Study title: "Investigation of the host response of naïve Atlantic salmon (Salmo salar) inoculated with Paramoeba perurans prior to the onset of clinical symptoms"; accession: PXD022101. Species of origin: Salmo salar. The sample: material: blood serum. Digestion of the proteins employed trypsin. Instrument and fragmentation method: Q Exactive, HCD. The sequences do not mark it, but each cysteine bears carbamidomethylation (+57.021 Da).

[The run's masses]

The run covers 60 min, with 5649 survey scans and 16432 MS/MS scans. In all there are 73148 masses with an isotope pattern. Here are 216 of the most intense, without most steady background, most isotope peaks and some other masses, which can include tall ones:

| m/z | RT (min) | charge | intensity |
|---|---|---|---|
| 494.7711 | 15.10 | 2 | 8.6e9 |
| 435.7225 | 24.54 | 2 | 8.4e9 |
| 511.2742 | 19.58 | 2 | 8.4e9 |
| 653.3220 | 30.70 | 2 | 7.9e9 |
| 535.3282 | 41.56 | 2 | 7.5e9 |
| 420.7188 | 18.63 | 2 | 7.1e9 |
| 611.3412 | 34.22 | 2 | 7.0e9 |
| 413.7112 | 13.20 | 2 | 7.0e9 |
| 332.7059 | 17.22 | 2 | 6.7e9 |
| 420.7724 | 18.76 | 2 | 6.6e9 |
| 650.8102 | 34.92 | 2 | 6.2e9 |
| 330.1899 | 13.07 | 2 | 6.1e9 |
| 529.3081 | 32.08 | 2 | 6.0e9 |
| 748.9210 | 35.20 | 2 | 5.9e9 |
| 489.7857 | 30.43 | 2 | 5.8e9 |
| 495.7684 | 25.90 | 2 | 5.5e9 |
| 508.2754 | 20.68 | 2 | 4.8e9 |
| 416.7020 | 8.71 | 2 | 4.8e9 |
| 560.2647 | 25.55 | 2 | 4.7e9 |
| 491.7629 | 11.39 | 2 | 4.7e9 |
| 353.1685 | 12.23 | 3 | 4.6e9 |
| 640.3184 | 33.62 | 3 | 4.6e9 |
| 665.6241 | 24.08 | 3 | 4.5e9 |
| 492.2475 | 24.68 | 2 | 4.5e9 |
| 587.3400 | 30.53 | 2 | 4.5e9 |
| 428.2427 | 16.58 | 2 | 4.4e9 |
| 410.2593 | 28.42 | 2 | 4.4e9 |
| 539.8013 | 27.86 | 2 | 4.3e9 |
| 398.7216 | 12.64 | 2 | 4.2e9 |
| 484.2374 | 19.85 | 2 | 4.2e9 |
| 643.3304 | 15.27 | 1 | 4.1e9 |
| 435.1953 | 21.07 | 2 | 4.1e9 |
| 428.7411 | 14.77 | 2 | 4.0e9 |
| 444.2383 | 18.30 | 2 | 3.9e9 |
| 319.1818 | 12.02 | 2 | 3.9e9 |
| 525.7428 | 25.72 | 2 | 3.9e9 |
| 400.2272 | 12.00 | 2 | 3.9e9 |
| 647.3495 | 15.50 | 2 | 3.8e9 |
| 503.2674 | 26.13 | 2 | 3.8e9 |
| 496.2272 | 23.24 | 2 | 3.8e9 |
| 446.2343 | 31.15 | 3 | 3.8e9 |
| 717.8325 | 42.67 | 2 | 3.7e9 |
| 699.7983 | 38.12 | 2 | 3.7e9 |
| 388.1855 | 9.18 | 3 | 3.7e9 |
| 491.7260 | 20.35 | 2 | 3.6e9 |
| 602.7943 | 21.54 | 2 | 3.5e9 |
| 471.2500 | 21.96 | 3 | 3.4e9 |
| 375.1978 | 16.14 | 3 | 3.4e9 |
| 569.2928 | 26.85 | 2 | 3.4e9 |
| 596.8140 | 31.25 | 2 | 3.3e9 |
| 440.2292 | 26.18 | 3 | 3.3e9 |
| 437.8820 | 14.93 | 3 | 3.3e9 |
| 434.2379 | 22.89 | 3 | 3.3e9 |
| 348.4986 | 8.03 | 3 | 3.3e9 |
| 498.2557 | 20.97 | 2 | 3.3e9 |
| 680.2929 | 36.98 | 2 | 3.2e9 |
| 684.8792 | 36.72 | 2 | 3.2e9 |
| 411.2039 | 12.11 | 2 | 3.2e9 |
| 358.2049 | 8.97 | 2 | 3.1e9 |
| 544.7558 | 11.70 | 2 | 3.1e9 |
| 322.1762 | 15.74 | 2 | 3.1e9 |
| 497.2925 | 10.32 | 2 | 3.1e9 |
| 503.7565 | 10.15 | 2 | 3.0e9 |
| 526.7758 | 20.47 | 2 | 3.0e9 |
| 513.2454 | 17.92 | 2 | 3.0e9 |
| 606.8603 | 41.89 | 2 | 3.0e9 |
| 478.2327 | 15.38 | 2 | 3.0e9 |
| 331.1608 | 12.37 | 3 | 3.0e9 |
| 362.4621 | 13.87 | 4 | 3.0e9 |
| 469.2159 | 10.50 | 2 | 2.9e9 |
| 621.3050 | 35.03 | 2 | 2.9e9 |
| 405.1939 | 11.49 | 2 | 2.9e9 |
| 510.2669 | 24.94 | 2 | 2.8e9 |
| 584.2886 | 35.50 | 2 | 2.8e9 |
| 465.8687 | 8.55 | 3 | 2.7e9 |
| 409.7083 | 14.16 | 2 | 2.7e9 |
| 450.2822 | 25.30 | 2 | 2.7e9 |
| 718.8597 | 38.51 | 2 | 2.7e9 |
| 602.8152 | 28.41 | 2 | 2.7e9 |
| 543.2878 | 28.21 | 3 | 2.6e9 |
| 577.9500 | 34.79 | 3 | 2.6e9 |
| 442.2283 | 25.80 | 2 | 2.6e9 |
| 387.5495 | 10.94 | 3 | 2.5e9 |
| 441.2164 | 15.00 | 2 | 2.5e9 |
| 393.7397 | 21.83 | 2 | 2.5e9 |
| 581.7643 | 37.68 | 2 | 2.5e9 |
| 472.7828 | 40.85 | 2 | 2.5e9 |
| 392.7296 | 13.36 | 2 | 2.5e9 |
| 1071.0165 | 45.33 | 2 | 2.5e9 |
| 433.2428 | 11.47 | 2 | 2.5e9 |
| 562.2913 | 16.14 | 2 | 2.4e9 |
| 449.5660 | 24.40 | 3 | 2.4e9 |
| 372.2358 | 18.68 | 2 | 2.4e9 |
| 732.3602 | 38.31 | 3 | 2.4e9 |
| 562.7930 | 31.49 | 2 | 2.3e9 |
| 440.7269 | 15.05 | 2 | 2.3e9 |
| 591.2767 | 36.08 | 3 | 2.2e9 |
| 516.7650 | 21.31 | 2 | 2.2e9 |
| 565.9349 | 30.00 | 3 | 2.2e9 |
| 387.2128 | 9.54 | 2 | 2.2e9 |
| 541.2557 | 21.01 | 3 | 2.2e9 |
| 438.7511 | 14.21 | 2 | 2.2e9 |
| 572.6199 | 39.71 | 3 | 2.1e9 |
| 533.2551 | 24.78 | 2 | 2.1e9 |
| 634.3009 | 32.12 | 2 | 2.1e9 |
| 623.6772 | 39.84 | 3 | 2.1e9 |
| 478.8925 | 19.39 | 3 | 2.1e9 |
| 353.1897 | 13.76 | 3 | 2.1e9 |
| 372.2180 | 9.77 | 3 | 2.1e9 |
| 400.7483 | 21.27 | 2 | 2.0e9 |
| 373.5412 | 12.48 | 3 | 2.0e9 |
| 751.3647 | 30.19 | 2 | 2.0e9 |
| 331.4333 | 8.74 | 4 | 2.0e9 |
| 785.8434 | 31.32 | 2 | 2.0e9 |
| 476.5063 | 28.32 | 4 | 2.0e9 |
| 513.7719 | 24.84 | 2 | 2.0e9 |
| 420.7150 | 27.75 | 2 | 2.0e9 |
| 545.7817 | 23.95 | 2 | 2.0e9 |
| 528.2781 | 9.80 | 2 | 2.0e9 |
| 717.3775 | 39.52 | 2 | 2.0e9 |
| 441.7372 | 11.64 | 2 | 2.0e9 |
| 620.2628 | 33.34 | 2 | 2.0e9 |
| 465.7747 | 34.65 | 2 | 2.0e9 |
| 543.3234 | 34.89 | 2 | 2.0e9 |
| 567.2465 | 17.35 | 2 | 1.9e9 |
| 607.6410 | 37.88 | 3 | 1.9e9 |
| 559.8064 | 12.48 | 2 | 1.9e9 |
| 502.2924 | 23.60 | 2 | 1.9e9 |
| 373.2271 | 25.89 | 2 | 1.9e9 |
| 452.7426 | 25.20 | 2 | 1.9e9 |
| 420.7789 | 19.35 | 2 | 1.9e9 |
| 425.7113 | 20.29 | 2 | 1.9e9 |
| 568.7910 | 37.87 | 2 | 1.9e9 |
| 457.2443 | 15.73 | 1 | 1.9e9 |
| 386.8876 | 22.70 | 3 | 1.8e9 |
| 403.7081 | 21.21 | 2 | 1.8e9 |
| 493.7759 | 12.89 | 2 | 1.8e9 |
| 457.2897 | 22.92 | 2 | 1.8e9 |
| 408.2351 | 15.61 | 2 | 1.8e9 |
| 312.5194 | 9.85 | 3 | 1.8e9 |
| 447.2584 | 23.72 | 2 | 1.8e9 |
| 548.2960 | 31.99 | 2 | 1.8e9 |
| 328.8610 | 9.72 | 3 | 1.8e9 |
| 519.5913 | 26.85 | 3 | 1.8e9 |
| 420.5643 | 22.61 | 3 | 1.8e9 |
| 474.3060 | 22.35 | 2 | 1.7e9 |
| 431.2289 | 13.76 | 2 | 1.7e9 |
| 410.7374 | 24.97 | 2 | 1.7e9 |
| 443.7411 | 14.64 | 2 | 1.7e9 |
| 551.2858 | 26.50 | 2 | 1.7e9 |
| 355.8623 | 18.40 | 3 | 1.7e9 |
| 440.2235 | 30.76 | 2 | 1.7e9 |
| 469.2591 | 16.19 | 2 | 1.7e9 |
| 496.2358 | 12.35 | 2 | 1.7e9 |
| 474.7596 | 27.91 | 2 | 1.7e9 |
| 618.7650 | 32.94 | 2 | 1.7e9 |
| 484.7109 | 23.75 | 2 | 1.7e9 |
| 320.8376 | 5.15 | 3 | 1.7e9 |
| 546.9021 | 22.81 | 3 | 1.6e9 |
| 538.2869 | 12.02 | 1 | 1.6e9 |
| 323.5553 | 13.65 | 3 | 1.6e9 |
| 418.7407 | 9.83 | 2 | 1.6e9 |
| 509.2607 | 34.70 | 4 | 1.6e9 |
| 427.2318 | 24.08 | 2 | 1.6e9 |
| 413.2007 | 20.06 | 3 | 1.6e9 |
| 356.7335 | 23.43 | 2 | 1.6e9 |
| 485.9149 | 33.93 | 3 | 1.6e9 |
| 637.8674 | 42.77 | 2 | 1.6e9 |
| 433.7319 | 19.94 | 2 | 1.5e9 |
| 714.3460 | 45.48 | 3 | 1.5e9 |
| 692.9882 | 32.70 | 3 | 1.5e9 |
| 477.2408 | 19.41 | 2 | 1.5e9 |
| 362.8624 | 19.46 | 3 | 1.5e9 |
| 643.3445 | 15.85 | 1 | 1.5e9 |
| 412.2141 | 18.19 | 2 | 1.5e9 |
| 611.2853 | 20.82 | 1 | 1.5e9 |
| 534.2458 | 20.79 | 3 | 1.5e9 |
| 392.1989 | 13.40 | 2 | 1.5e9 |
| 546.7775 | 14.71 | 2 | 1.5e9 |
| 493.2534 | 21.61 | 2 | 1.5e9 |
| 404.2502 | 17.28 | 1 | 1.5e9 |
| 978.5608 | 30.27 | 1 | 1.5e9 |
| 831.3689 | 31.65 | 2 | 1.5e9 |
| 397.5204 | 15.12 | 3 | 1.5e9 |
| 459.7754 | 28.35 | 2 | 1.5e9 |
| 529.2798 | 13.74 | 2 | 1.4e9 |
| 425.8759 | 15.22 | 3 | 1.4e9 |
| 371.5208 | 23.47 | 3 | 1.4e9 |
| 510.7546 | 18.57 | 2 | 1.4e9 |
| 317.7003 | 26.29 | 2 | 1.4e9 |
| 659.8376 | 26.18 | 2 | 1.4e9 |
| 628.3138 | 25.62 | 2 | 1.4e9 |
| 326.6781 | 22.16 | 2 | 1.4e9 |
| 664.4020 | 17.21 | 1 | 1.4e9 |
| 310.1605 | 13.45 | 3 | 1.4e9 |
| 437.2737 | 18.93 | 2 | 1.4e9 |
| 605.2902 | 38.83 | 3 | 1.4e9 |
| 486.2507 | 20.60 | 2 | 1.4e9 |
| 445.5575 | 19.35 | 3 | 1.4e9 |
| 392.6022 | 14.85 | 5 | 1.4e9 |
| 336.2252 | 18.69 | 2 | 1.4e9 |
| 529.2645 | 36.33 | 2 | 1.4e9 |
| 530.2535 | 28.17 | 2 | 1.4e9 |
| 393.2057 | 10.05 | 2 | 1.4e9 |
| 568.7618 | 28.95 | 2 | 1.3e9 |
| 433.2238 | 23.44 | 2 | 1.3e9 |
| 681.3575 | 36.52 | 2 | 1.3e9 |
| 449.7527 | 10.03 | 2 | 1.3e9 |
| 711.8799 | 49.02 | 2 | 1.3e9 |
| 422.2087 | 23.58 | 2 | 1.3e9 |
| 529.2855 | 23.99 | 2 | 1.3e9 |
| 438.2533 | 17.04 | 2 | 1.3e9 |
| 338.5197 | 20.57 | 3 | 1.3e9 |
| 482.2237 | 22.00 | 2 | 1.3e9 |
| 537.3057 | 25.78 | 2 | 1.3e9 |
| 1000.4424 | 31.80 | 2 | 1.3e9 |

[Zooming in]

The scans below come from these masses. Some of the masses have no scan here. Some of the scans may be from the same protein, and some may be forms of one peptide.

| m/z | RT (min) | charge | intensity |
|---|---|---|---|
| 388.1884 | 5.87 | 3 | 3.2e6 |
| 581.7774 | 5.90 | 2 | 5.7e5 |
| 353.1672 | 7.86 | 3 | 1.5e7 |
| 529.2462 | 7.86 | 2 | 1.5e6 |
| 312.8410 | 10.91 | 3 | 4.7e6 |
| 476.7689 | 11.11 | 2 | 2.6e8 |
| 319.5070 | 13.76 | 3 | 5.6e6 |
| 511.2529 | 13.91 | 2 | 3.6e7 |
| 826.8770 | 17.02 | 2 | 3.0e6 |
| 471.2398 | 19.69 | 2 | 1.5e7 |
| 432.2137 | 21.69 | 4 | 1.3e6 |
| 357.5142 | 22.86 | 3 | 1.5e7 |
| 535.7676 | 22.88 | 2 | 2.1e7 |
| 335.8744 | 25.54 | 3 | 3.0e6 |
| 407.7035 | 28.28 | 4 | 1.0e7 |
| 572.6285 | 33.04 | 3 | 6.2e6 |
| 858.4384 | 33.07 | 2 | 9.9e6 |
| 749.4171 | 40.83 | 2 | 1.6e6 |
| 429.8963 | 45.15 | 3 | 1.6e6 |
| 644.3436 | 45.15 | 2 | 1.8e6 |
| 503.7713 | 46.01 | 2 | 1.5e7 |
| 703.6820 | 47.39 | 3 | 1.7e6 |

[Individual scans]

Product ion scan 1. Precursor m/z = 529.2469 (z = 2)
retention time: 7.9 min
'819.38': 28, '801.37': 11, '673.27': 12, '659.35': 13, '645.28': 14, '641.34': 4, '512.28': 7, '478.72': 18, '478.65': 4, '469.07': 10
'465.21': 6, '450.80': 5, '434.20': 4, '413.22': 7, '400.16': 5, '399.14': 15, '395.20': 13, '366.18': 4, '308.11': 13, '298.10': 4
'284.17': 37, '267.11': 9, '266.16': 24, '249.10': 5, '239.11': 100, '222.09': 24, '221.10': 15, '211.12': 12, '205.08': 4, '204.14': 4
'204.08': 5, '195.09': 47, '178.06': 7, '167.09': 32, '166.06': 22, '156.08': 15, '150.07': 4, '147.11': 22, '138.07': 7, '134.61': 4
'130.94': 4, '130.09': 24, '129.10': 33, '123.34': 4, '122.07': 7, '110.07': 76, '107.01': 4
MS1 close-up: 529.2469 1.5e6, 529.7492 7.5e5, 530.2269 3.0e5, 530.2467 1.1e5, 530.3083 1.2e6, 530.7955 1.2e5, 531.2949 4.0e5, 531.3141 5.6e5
Explained peaks: y_1 +K = 147.11, y_2 +H = 284.17, y_3 +E = 413.22, y_4 +V = 512.28, y_5 +F = 659.35, y_6 +C = 819.38, y_7^2 +H = 478.72, b_2 +TH = 239.11, b_3 +C = 399.14, b_5 +FV = 645.28, y_1-H2O = 129.10, y_1-NH3 = 130.09, y_2-H2O = 266.16, y_3-H2O = 395.20, y_5-H2O = 641.34, y_6-H2O = 801.37, b_2-H2O = 221.10, a_2 = 211.12, internal EH-H2O = 249.10, internal EH = 267.11, internal HC = 298.10, internal CF = 308.11, internal VEH = 366.18, Imm-H = 110.07
Candidates:
#1 THCFVEHK 0.99
From: Albumin 2-like (LOC106570911, A0A1S3M7K5)

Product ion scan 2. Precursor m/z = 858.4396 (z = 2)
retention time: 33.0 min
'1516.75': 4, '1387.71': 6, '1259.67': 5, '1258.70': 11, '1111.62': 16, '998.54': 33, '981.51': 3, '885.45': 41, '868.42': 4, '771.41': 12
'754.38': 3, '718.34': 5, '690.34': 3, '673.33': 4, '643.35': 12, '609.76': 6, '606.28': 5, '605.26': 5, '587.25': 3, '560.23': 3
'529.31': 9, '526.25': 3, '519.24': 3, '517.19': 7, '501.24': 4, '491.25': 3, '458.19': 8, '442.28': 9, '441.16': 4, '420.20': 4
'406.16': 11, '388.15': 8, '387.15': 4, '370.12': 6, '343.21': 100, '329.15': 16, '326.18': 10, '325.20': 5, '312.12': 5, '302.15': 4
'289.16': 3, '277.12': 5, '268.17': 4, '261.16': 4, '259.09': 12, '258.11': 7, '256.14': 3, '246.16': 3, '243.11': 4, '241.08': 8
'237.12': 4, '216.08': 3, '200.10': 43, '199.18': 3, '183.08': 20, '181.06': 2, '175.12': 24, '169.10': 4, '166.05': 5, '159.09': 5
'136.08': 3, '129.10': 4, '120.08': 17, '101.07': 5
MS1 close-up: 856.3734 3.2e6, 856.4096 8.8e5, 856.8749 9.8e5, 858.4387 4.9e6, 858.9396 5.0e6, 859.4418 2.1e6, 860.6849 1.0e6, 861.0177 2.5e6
Explained peaks: y_1 +R = 175.12, y_2 +A = 246.16, y_3 +P = 343.21, y_4 +V = 442.28, y_5 +S = 529.31, y_6 +N = 643.35, y_7 +Q = 771.41, y_8 +N = 885.45, y_9 +L = 998.54, y_10 +L = 1111.62, y_11 +F = 1258.70, b_2 +AQ = 200.10, b_3 +E = 329.15, b_4 +E = 458.19, b_5 +F = 605.26, b_6 +L = 718.34, y_3-H2O = 325.20, y_3-NH3 = 326.18, y_7-NH3 = 754.38, y_8-NH3 = 868.42, y_9-NH3 = 981.51, y_9-NH3^2 = 491.25, b_2-NH3 = 183.08, b_3-NH3 = 312.12, b_4-NH3 = 441.16, b_5-H2O = 587.25, a_6 = 690.34, internal PA = 169.10, internal EE-H2O = 241.08, internal NQ = 243.11, internal QE = 258.11, internal EE = 259.09, internal FL = 261.16, internal VPA = 268.17, internal EF = 277.12, internal QEE = 387.15, internal EEF-H2O = 388.15, internal EEF = 406.16, Imm-Q = 101.07, Imm-F = 120.08
Candidates:
#1 AQEEFLLNQNSVPAR 0.99
From: C3/C5 convertase (LOC106569366, A0A1S3LZP4)

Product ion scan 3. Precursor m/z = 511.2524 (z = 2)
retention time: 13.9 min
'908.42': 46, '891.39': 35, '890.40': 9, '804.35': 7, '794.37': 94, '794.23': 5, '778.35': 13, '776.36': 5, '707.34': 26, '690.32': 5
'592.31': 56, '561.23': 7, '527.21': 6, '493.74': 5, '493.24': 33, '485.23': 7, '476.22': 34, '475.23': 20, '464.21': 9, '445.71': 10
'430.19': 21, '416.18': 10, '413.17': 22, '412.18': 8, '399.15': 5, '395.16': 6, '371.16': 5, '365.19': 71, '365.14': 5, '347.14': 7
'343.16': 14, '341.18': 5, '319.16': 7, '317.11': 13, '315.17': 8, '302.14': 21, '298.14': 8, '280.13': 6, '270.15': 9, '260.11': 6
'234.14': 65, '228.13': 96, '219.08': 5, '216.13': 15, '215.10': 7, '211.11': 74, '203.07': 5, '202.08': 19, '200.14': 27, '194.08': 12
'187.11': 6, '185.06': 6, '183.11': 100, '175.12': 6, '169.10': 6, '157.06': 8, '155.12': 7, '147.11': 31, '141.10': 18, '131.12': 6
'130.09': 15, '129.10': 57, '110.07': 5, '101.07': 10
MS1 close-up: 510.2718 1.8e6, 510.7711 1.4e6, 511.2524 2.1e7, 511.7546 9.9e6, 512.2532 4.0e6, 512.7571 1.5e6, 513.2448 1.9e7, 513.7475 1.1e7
Explained peaks: y_1 +K = 147.11, y_2 +S = 234.14, y_3 +M = 365.19, y_4 +Q = 493.24, y_5 +V = 592.31, y_6 +D = 707.34, y_7 +S = 794.37, y_8 +N = 908.42, b_2 +LN = 228.13, b_3 +S = 315.17, b_4 +D = 430.19, y_1-H2O = 129.10, y_1-NH3 = 130.09, y_2-H2O = 216.13, y_4-H2O = 475.23, y_4-NH3 = 476.22, y_6-NH3 = 690.32, y_7-H2O = 776.36, y_8-H2O = 890.40, y_8-NH3 = 891.39, y_8-H2O^2 = 445.71, b_2-NH3 = 211.11, b_3-NH3 = 298.14, b_4-H2O = 412.18, b_4-NH3 = 413.17, a_2 = 200.14, internal SD-H2O = 185.06, internal DV-CO = 187.11, internal NS = 202.08, internal SD = 203.07, internal DV = 215.10, internal MS = 219.08, internal QM = 260.11, internal SDV = 302.14, internal NSD = 317.11, internal DVQ = 343.16, internal QMS = 347.14, internal NSDV = 416.18, Imm-Q = 101.07
Candidates:
#1 LNSDVQMSK 0.99
From: C3/C5 convertase (LOC106569366, A0A1S3LZP4)

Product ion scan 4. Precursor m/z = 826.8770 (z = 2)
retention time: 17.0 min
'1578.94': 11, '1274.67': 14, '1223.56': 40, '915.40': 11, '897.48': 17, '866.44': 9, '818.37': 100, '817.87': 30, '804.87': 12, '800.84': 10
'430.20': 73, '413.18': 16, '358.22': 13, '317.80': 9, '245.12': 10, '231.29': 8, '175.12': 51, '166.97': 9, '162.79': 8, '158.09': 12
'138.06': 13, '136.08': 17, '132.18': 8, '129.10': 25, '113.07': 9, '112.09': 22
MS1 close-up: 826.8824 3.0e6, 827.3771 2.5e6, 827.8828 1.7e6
Explained peaks: nothing assigned
Candidates: not identified

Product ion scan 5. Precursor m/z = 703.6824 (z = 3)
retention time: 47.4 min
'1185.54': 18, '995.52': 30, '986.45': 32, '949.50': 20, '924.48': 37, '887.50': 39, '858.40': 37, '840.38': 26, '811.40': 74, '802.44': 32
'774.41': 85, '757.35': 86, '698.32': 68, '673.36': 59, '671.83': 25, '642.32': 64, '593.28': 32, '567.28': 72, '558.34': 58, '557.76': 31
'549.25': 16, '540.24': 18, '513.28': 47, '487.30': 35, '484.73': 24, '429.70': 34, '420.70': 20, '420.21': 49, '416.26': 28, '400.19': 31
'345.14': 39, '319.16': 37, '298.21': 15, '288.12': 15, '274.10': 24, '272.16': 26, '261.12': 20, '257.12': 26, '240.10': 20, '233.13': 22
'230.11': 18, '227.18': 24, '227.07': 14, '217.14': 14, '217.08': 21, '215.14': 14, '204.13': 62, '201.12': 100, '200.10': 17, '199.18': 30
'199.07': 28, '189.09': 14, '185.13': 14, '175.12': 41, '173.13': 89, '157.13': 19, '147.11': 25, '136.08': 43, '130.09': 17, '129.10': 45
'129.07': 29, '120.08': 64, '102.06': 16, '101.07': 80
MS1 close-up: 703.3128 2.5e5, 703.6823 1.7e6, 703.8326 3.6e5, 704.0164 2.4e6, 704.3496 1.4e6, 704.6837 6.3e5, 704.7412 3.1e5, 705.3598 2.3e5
Explained peaks: y_1 +K = 147.11, y_2 +G = 204.13, y_3 +D = 319.16, y_4 +T = 420.21, y_5 +F = 567.28, y_6 +M = 698.32, y_7 +I = 811.40, y_8 +I = 924.48, y_9 +A = 995.52, b_3 +RNE = 400.19, b_4 +L = 513.28, b_5 +E = 642.32, b_6 +D = 757.35, b_7 +T = 858.40, b_7^2 = 429.70, b_8 +Q = 986.45, b_9^2 +Q = 557.76, b_10 +A = 1185.54, b_10^2 = 593.28, y_1-H2O = 129.10, y_1-NH3 = 130.09, b_7-H2O = 840.38, b_7-H2O^2 = 420.70, b_8-H2O^2 = 484.73, b_9-NH3^2 = 549.25, internal AI-CO = 157.13, internal AI = 185.13, internal DT-CO = 189.09, internal DT-H2O = 199.07, internal II-CO = 199.18, internal QA = 200.10, internal DT = 217.08, internal II = 227.18, internal TQ = 230.11, internal QQ = 257.12, internal TDG = 274.10, internal AII = 298.21, internal DTQ = 345.14, Imm-Q = 101.07, Imm-E = 102.06, Imm-F = 120.08
Candidates:
#1 RNELEDTQQAIIMFTDGK 0.99
From: C3/C5 convertase (LOC106569366, A0A1S3LZP4)

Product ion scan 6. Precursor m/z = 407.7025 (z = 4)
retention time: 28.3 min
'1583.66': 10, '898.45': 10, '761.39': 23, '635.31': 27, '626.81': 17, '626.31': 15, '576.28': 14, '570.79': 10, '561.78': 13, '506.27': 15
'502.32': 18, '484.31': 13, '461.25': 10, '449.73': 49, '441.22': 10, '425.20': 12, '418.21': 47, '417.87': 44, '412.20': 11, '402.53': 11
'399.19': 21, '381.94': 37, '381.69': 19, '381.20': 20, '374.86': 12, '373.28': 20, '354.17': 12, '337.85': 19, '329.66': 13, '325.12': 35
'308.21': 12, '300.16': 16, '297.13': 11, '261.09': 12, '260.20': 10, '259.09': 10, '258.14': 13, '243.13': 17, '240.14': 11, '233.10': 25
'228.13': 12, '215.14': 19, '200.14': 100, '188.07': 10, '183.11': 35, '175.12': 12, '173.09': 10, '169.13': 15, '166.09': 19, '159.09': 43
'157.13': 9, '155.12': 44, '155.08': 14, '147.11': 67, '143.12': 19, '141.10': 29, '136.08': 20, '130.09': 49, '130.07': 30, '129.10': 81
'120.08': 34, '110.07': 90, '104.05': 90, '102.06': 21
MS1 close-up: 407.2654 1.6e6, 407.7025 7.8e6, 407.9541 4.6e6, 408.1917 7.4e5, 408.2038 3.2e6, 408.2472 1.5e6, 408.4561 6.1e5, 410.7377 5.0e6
Explained peaks: y_1 +K = 147.11, y_3 +WQ = 461.25, y_4 +D = 576.28, y_6 +GK = 761.39, y_6^2 = 381.20, y_7 +H = 898.45, y_7^2 = 449.73, y_7^3 = 300.16, y_8^2 +I = 506.27, y_8^3 = 337.85, y_9^2 +E = 570.79, y_10^2 +E = 635.31, b_2 +NL = 228.13, y_1-H2O = 129.10, y_1-NH3 = 130.09, y_2-NH3 = 258.14, y_7-NH3^2 = 441.22, y_9-H2O^2 = 561.78, y_10-H2O^2 = 626.31, b_7-H2O^2 = 425.20, a_2 = 200.14, internal EI-CO = 215.14, internal ME-CO = 233.10, internal EI = 243.13, internal EE = 259.09, internal ME = 261.09, Imm-E = 102.06, Imm-M = 104.05, Imm-H = 110.07, Imm-W = 159.09, y_10-H2O^2 iso1 = 626.81
Candidates:
#1 NLMEEIHGKDWQK 0.99
From: C3/C5 convertase (LOC106569366, A0A1S3LZP4)

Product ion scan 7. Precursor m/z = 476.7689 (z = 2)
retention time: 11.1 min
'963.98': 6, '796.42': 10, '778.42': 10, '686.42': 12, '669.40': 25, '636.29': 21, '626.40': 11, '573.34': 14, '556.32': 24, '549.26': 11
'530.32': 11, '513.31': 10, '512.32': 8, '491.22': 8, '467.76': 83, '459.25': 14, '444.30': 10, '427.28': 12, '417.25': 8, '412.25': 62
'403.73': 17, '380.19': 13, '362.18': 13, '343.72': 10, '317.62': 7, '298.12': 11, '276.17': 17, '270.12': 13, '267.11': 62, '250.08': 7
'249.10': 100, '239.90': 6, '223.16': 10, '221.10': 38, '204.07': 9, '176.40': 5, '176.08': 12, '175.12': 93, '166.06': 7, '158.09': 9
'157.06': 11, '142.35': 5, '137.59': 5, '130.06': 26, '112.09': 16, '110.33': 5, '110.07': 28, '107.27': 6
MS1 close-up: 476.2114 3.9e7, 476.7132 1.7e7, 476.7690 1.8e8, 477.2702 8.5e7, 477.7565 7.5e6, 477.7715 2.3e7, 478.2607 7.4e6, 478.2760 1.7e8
Explained peaks: y_1 +R = 175.12, y_3 +LR = 444.30, y_4 +E = 573.34, y_5 +I = 686.42, y_5^2 = 343.72, y_6^2 +H = 412.25, b_2 +EH = 267.11, b_3 +I = 380.19, b_6 +ELR = 778.42, y_1-NH3 = 158.09, y_3-NH3 = 427.28, y_4-NH3 = 556.32, y_5-NH3 = 669.40, y_6-NH3^2 = 403.73, b_2-H2O = 249.10, b_3-H2O = 362.18, b_4-H2O = 491.22, parent-H2O^2 = 467.76, internal IELR = 512.32, Imm-H = 110.07, Imm-R-NH3 = 112.09
Candidates:
#1 EHIELRR 0.75
#2 something unlisted 0.25
From: Apolipoprotein A-I isoform X1 (LOC100136573, A0A1S3NQ06), if the peptide is right

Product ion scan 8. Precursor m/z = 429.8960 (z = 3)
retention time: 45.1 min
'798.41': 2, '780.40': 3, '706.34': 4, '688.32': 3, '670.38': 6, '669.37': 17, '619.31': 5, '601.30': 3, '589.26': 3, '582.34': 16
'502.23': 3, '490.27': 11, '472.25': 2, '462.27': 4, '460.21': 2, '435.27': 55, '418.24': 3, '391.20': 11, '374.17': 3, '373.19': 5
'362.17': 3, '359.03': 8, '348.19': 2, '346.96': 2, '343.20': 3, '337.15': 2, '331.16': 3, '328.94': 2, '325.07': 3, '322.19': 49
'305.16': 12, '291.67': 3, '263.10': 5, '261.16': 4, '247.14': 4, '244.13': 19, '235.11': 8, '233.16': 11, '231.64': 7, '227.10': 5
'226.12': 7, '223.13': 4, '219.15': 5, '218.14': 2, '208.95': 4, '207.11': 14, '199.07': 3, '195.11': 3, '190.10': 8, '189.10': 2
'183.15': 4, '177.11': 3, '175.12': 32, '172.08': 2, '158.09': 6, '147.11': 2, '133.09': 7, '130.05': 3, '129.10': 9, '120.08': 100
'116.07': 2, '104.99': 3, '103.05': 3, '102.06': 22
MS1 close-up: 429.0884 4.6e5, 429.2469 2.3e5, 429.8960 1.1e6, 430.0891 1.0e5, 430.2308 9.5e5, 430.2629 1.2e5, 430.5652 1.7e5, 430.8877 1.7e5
Explained peaks: y_1 +R = 175.12, y_2 +F = 322.19, y_3 +I = 435.27, y_3^2 = 218.14, y_4 +F = 582.34, y_4^2 = 291.67, y_5 +S = 669.37, b_2 +KD = 244.13, b_3 +F = 391.20, b_4 +V = 490.27, b_5 +E = 619.31, b_6 +S = 706.34, y_1-NH3 = 158.09, y_2-NH3 = 305.16, y_3-NH3 = 418.24, y_6-H2O = 780.40, b_2-H2O = 226.12, b_2-NH3 = 227.10, b_3-H2O = 373.19, b_3-NH3 = 374.17, b_4-H2O = 472.25, b_5-H2O = 601.30, b_6-H2O = 688.32, a_4 = 462.27, internal SF-CO = 207.11, internal FV-CO = 219.15, internal FI-CO = 233.16, internal SF = 235.11, internal FV = 247.14, internal FI = 261.16, internal DF = 263.10, internal SFI = 348.19, internal DFV = 362.17, Imm-E = 102.06, Imm-F = 120.08
Candidates:
#1 KDFVESFIFR 0.99
From: Albumin 2-like (LOC106570911, A0A1S3M7K5)

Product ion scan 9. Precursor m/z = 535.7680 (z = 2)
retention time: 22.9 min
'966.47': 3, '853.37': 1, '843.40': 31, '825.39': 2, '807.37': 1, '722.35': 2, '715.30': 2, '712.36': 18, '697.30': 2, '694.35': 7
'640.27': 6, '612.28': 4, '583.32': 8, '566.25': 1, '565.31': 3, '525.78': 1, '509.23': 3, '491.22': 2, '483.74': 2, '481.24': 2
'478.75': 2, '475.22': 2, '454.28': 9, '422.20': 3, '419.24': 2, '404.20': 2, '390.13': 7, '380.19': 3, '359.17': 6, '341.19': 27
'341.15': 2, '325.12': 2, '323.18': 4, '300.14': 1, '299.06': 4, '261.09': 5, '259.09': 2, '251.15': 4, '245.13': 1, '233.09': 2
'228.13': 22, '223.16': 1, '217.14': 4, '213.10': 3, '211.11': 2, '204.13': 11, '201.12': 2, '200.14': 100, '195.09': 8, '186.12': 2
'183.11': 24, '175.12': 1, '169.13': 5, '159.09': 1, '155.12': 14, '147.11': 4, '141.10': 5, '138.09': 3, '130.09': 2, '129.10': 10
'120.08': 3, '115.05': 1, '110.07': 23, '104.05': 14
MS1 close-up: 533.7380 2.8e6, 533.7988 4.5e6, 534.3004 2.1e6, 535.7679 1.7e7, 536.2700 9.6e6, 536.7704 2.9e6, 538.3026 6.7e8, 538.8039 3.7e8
Against scan 6, this peptide measures about 557.26 Da lighter. Shared peaks include scan 6's b_2 and y_1. Moved by the same mass: that scan's y_6 to 204.13 (y_2 here), y_7 to 341.19 (y_3 here).
Explained peaks: y_1 +K = 147.11, y_2 +G = 204.13, y_3 +H = 341.19, y_4 +I = 454.28, y_5 +E = 583.32, y_6 +E = 712.36, y_7 +M = 843.40, y_7^2 = 422.20, y_8^2 +L = 478.75, b_2 +NL = 228.13, b_3 +M = 359.17, y_1-H2O = 129.10, y_1-NH3 = 130.09, y_2-H2O = 186.12, y_3-H2O = 323.18, y_5-H2O = 565.31, y_6-H2O = 694.35, y_7-H2O = 825.39, b_2-NH3 = 211.11, a_2 = 200.14, internal HG = 195.09, internal LM-CO = 217.14, internal IH-CO = 223.16, internal ME-CO = 233.09, internal LM = 245.13, internal IH = 251.15, internal EE = 259.09, internal ME = 261.09, internal EIH = 380.19, internal MEE = 390.13, internal EEIH = 509.23, Imm-M = 104.05, Imm-H = 110.07
Candidates:
#1 NLMEEIHGK 0.99
From: C3/C5 convertase (LOC106569366, A0A1S3LZP4)

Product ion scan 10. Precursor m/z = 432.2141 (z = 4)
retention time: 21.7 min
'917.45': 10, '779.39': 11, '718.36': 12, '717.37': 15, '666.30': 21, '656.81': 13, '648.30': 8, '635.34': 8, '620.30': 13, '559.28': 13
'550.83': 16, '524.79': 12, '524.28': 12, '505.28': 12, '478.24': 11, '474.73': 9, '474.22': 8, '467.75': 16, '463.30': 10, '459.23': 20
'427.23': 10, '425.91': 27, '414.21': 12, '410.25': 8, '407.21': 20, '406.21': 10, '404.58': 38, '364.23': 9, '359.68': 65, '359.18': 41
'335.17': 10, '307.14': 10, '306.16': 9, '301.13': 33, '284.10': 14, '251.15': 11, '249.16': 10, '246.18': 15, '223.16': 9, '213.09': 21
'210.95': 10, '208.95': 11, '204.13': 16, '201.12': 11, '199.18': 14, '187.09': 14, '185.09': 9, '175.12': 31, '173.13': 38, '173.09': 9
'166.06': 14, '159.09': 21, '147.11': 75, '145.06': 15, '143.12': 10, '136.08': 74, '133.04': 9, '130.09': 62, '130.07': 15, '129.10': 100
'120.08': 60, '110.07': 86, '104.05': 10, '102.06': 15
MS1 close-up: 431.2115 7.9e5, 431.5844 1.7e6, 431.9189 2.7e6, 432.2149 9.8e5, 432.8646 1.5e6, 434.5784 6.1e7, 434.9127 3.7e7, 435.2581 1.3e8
Explained peaks: y_1 +R = 175.12, y_2 +M = 306.16, y_3 +T = 407.21, y_4 +A = 478.24, y_6 +GM = 666.30, y_7 +L = 779.39, y_12^2 = 656.81, b_3 +LYH = 414.21, b_8^2 = 474.22, b_10^2 +LG = 559.28, y_6-H2O = 648.30, a_2 = 249.16, Imm-M = 104.05, Imm-H = 110.07, Imm-Y = 136.08, b_8^2 iso1 = 474.73
Candidates:
#1 LYHPNNAHLGMATMR 0.99
From: [histone H3]-lysine(4) N-trimethyltransferase (LOC106563251, A0A1S3KZQ2)

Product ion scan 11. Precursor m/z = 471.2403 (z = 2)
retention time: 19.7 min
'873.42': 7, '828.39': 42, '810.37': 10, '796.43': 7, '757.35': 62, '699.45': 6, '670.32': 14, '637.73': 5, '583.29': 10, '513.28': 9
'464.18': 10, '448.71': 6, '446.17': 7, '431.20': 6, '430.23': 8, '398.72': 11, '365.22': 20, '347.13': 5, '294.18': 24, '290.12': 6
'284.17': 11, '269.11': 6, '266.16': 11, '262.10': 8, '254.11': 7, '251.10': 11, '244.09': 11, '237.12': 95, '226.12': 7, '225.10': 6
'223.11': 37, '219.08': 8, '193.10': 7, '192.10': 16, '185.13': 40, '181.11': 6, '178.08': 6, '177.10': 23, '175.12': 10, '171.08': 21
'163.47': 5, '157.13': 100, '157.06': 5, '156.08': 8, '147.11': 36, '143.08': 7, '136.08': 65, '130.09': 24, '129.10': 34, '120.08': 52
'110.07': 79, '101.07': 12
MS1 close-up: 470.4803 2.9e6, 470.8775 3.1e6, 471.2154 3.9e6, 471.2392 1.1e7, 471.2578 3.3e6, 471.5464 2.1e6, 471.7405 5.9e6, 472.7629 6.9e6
Explained peaks: y_1 +K = 147.11, y_2 +F = 294.18, y_3 +A = 365.22, y_5 +SM = 583.29, y_6 +S = 670.32, y_7 +S = 757.35, y_8 +A = 828.39, b_2 +IA = 185.13, y_1-H2O = 129.10, y_1-NH3 = 130.09, y_8-H2O = 810.37, a_2 = 157.13, internal SM = 219.08, internal SSS-H2O = 244.09, internal SSS = 262.10, internal SMA = 290.12, Imm-F = 120.08
Candidates:
#1 IASSSMAFK 0.99
From: Transgelin (LOC106612633, A0A1S3SYN1)

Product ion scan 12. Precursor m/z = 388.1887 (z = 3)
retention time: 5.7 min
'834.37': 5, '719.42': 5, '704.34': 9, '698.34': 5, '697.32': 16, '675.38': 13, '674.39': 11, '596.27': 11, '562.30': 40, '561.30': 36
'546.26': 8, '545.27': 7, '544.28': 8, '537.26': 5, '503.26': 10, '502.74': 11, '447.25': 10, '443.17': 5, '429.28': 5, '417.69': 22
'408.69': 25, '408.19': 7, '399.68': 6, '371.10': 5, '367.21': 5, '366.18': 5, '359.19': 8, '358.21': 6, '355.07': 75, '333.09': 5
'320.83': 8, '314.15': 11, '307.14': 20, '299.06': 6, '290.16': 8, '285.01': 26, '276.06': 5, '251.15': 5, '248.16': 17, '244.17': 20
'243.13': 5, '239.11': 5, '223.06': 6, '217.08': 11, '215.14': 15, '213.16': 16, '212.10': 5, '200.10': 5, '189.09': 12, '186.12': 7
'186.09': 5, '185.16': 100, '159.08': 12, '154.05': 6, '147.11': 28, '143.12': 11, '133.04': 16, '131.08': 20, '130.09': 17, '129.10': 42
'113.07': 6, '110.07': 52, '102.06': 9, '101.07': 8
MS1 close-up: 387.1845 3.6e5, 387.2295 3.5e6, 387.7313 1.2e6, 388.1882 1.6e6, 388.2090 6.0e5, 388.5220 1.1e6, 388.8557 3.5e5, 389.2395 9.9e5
Explained peaks: y_1 +K = 147.11, y_2 +C = 307.14, y_3 +T = 408.19, y_5 +ST = 596.27, y_6 +T = 697.32, y_7 +H = 834.37, y_7^2 = 417.69, y_9^2 +GL = 502.74, y_10^2 +S = 546.26, b_2 +AS = 159.08, y_1-H2O = 129.10, y_1-NH3 = 130.09, y_7-H2O^2 = 408.69, y_10-H2O^2 = 537.26, a_2 = 131.08, Imm-H = 110.07, Imm-C(cam) = 133.04
Candidates:
#1 ASGLHTSTTCK 0.99
From: C3/C5 convertase (LOC106569366, A0A1S3LZP4)

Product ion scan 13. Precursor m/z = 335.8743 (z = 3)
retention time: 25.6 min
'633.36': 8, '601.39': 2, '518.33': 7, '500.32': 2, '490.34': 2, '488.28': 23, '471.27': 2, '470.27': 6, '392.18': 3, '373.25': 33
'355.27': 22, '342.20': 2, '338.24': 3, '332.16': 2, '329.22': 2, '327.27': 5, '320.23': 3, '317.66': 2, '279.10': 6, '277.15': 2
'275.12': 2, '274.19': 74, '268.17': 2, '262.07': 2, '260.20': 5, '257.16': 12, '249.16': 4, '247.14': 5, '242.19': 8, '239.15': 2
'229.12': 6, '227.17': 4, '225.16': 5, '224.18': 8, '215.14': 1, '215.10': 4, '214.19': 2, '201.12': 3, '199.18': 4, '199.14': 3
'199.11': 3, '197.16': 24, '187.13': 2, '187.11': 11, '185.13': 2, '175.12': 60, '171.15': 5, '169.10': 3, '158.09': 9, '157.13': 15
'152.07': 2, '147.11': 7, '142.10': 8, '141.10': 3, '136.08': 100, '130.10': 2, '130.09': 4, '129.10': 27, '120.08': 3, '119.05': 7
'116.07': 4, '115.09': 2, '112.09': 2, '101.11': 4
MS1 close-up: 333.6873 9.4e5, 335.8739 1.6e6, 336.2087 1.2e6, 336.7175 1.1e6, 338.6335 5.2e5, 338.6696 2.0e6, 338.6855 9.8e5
Explained peaks: y_1 +R = 175.12, y_2 +V = 274.19, y_3 +V = 373.25, y_3^2 = 187.13, y_4 +D = 488.28, b_2 +KL = 242.19, b_3 +L = 355.27, b_4 +Y = 518.33, b_5 +D = 633.36, y_1-NH3 = 158.09, y_2-NH3 = 257.16, y_4-H2O = 470.27, y_5-NH3^2 = 317.66, b_2-H2O = 224.18, b_2-NH3 = 225.16, b_3-NH3 = 338.24, b_4-H2O = 500.32, a_1 = 101.11, a_2 = 214.19, a_3 = 327.27, a_4 = 490.34, internal VV-CO = 171.15, internal DV-CO = 187.11, internal VV = 199.14, internal LL-CO = 199.18, internal DV = 215.10, internal LL = 227.17, internal LY-CO = 249.16, internal LY = 277.15, internal YD = 279.10, internal LYD = 392.18, Imm-R-NH3 = 112.09, Imm-Y = 136.08
Candidates:
#1 KLLYDVVR 0.99
From: Albumin 2-like (LOC106570911, A0A1S3M7K5)

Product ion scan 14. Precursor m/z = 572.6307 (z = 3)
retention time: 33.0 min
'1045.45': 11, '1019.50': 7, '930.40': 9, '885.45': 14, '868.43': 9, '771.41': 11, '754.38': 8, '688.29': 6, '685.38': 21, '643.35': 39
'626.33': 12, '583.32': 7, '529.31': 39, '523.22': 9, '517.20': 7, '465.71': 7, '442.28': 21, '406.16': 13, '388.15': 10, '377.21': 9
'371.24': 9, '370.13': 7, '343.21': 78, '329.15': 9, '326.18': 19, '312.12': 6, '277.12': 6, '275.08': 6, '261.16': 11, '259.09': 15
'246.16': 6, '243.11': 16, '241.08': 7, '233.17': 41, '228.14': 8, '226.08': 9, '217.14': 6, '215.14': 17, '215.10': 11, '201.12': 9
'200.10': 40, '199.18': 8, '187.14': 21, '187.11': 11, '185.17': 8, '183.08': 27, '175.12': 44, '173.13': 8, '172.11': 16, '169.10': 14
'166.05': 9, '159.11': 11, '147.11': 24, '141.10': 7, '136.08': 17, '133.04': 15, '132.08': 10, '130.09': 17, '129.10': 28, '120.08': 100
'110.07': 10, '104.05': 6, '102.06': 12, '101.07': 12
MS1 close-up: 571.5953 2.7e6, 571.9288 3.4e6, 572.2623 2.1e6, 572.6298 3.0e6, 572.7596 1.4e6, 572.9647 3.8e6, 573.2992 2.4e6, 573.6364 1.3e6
The same neutral mass as scan 2, in a different charge state and at about the same time. The peaks in common include that scan's y_1, y_2, y_3, y_4, y_5, y_6, y_7 and y_8.
Explained peaks: y_1 +R = 175.12, y_2 +A = 246.16, y_3 +P = 343.21, y_3^2 = 172.11, y_4 +V = 442.28, y_5 +S = 529.31, y_6 +N = 643.35, y_7 +Q = 771.41, y_8 +N = 885.45, b_2 +AQ = 200.10, b_3 +E = 329.15, y_3-NH3 = 326.18, y_6-NH3 = 626.33, y_7-NH3 = 754.38, y_7-H2O^2 = 377.21, y_8-NH3 = 868.43, b_2-NH3 = 183.08, b_3-NH3 = 312.12, internal PA-CO = 141.10, internal SV-CO = 159.11, internal PA = 169.10, internal SV = 187.11, internal LN = 228.14, internal FL-CO = 233.17, internal EE-H2O = 241.08, internal NQ = 243.11, internal EE = 259.09, internal FL = 261.16, internal EF = 277.12, internal EEF-H2O = 388.15, internal EEF = 406.16, Imm-Q = 101.07, Imm-E = 102.06, Imm-F = 120.08
Candidates:
#1 AQEEFLLNQNSVPAR 0.99
From: C3/C5 convertase (LOC106569366, A0A1S3LZP4)

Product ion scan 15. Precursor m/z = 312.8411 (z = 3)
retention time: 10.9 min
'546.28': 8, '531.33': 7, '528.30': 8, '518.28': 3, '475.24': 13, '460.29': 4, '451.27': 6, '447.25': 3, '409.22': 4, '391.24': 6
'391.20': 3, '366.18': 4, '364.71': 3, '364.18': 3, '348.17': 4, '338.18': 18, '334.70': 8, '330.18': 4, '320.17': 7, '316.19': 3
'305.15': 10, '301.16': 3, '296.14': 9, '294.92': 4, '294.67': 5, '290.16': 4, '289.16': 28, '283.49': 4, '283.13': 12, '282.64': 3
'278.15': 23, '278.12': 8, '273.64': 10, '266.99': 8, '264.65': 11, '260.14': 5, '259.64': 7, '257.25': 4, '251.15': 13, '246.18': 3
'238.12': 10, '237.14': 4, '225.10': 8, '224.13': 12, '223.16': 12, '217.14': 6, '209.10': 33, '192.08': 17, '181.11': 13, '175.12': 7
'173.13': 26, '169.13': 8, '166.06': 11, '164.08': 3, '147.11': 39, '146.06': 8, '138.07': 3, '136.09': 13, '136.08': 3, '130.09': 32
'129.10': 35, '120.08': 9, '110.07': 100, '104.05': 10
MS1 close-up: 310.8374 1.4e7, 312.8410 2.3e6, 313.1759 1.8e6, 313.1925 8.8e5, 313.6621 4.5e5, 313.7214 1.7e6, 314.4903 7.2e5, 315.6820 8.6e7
Explained peaks: y_1 +K = 147.11, y_2 +M = 278.15, y_3 +I = 391.24, y_4 +H = 528.30, y_4^2 = 264.65, y_6^2 +SI = 364.71, y_7^3 +H = 289.16, b_2 +AH = 209.10, b_3 +S = 296.14, b_4 +I = 409.22, b_5 +H = 546.28, b_5^2 = 273.64, b_6^2 +I = 330.18, y_1-H2O = 129.10, y_1-NH3 = 130.09, y_2-H2O = 260.14, b_3-H2O = 278.12, a_2 = 181.11, a_5 = 518.28, internal IH-CO = 223.16, internal HS = 225.10, internal IH = 251.15, internal HSI-H2O = 320.17, internal HSI = 338.18, internal SIHI = 451.27, internal HSIH = 475.24, Imm-M = 104.05, Imm-H = 110.07
Candidates:
#1 AHSIHIMK 0.99
From: Large ribosomal subunit protein eL20 (rpl18a, O57561)

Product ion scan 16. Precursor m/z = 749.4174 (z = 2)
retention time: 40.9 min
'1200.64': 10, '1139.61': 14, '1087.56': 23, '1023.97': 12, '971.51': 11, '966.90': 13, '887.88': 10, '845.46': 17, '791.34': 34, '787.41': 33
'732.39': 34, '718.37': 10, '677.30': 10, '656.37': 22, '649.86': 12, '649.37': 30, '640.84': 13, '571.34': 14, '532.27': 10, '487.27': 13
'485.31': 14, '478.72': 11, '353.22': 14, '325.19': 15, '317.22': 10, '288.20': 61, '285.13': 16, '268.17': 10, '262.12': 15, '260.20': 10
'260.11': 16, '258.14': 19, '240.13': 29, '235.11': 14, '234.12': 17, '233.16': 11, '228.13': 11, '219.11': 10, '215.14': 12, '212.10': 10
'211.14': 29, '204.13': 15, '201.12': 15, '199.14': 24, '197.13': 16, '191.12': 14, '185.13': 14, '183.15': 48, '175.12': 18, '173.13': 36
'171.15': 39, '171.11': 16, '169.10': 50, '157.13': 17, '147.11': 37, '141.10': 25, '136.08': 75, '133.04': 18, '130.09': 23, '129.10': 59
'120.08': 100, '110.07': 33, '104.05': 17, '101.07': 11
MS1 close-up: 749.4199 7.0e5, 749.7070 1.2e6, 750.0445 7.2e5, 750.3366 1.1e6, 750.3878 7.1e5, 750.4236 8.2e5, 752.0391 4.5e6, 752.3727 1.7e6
Explained peaks: y_1 +R = 175.12, y_2 +L = 288.20, y_4 +ED = 532.27, y_6 +TV = 732.39, y_7 +L = 845.46, y_8^2 +Q = 487.27, y_9 +N = 1087.56, y_10 +L = 1200.64, y_11^2 +P = 649.37, b_2 +SI = 201.12, y_11-NH3^2 = 640.84, a_2 = 173.13, Imm-Q = 101.07
Candidates:
#1 SIPLNQLTVEDLR 0.99
From: Argininosuccinate lyase (asl, A0A1S3RHA0)

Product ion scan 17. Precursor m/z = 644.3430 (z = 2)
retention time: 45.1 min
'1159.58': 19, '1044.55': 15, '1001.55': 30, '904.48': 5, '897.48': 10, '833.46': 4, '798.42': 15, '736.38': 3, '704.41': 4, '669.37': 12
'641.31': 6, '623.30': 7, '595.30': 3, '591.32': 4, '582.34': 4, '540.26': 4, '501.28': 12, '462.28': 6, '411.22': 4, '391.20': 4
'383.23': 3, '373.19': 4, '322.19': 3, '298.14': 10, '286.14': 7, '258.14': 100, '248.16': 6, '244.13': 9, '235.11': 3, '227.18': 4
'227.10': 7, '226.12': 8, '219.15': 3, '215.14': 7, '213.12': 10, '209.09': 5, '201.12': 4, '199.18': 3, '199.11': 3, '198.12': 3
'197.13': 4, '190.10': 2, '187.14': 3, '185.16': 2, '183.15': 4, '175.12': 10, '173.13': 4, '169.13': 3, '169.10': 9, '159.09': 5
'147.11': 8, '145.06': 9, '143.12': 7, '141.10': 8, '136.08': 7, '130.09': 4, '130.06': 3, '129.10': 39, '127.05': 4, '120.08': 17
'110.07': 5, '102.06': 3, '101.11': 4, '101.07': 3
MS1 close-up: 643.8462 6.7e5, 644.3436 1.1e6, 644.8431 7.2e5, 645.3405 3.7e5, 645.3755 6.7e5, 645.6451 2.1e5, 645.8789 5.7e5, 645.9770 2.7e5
The same neutral mass as scan 8, in a different charge state and at about the same time. Recurring here: that scan's b_2, b_3, y_1, y_2, y_4 and y_5.
Explained peaks: y_1 +R = 175.12, y_2 +F = 322.19, y_4 +FI = 582.34, y_5 +S = 669.37, y_6 +E = 798.42, y_7 +V = 897.48, y_8 +F = 1044.55, y_9 +D = 1159.58, b_2 +KD = 244.13, b_3 +F = 391.20, b_2-H2O = 226.12, b_2-NH3 = 227.10, b_3-H2O = 373.19, a_1 = 101.11, Imm-E = 102.06, Imm-F = 120.08
Candidates:
#1 KDFVESFIFR 0.99
From: Albumin 2-like (LOC106570911, A0A1S3M7K5)

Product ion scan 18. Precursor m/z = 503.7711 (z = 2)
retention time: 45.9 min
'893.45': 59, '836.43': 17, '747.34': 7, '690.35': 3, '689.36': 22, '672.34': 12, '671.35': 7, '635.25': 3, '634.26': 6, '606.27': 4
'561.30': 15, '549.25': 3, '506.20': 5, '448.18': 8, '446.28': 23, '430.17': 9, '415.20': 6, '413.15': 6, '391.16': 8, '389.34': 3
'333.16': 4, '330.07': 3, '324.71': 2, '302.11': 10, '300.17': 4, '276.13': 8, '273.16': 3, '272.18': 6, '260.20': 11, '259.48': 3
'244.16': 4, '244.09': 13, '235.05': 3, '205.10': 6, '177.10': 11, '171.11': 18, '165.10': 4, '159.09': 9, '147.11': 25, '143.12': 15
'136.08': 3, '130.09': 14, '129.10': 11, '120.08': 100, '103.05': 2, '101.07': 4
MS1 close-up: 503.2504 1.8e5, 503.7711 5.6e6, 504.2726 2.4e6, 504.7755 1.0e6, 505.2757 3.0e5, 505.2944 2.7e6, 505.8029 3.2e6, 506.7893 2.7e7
Explained peaks: y_1 +K = 147.11, y_2 +L = 260.20, y_3 +W = 446.28, y_4 +D = 561.30, y_5 +Q = 689.36, y_6 +F = 836.43, y_7 +G = 893.45, b_2 +LG = 171.11, y_1-H2O = 129.10, y_1-NH3 = 130.09, y_5-H2O = 671.35, y_5-NH3 = 672.34, b_3-H2O = 300.17, a_2 = 143.12, internal GF-CO = 177.10, internal GF = 205.10, internal QD = 244.09, internal FQ = 276.13, internal DW = 302.11, internal GFQ = 333.16, internal FQD = 391.16, internal DWL = 415.20, internal QDW = 430.17, internal GFQD = 448.18, Imm-Q = 101.07, Imm-F = 120.08, Imm-W = 159.09
Candidates:
#1 LGFQDWLK 0.99
From: Transgelin (LOC106612633, A0A1S3SYN1)

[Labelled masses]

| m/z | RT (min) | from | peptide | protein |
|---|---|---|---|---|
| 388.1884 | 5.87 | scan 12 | ASGLHTSTTCK | C3/C5 convertase (A0A1S3LZP4) |
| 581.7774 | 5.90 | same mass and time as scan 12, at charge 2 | ASGLHTSTTCK | C3/C5 convertase (A0A1S3LZP4) |
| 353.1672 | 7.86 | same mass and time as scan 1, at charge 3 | THCFVEHK | Albumin 2-like (A0A1S3M7K5) |
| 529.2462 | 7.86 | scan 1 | THCFVEHK | Albumin 2-like (A0A1S3M7K5) |
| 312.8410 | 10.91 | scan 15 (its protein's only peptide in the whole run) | AHSIHIMK | rpl18a (rests on one peptide) |
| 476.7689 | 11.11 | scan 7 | EHIELRR (uncertain) | Apolipoprotein A-I isoform X1 (A0A1S3NQ06), if the peptide is right |
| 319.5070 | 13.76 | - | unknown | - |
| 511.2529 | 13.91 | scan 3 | LNSDVQMSK | C3/C5 convertase (A0A1S3LZP4) |
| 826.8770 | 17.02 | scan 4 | unknown | - |
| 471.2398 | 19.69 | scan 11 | IASSSMAFK | Transgelin (A0A1S3SYN1) |
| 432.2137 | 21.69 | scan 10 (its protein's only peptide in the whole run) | LYHPNNAHLGMATMR | [histone H3]-lysine(4) N-trimethyltransferase (A0A1S3KZQ2) (rests on one peptide) |
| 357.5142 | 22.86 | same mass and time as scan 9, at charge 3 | NLMEEIHGK | C3/C5 convertase (A0A1S3LZP4) |
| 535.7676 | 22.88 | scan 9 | NLMEEIHGK | C3/C5 convertase (A0A1S3LZP4) |
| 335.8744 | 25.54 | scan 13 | KLLYDVVR | Albumin 2-like (A0A1S3M7K5) |
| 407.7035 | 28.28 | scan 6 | NLMEEIHGKDWQK | C3/C5 convertase (A0A1S3LZP4) |
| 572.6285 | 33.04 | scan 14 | AQEEFLLNQNSVPAR | C3/C5 convertase (A0A1S3LZP4) |
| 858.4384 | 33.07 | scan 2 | AQEEFLLNQNSVPAR | C3/C5 convertase (A0A1S3LZP4) |
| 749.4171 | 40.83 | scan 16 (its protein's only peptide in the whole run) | SIPLNQLTVEDLR | asl (rests on one peptide) |
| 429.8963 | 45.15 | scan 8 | KDFVESFIFR | Albumin 2-like (A0A1S3M7K5) |
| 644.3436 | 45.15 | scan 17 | KDFVESFIFR | Albumin 2-like (A0A1S3M7K5) |
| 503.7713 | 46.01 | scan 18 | LGFQDWLK | Transgelin (A0A1S3SYN1) |
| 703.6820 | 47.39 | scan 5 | RNELEDTQQAIIMFTDGK | C3/C5 convertase (A0A1S3LZP4) |

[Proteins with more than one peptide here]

- Scans 1, 8, 13 and 17: 3 peptides of Albumin 2-like (LOC106570911, A0A1S3M7K5). These scans cover residues 114-121, 148-157 and 550-557 of its 608 residues.
- Scans 2, 3, 5, 6, 9, 12 and 14: 6 peptides of C3/C5 convertase (LOC106569366, A0A1S3LZP4). These scans cover residues 357-374, 390-402, 565-573 and 589-614 of its 753 residues.
- Scans 11 and 18: 2 peptides of Transgelin (LOC106612633, A0A1S3SYN1). These scans cover residues 59-66 and 88-96 of its 206 residues.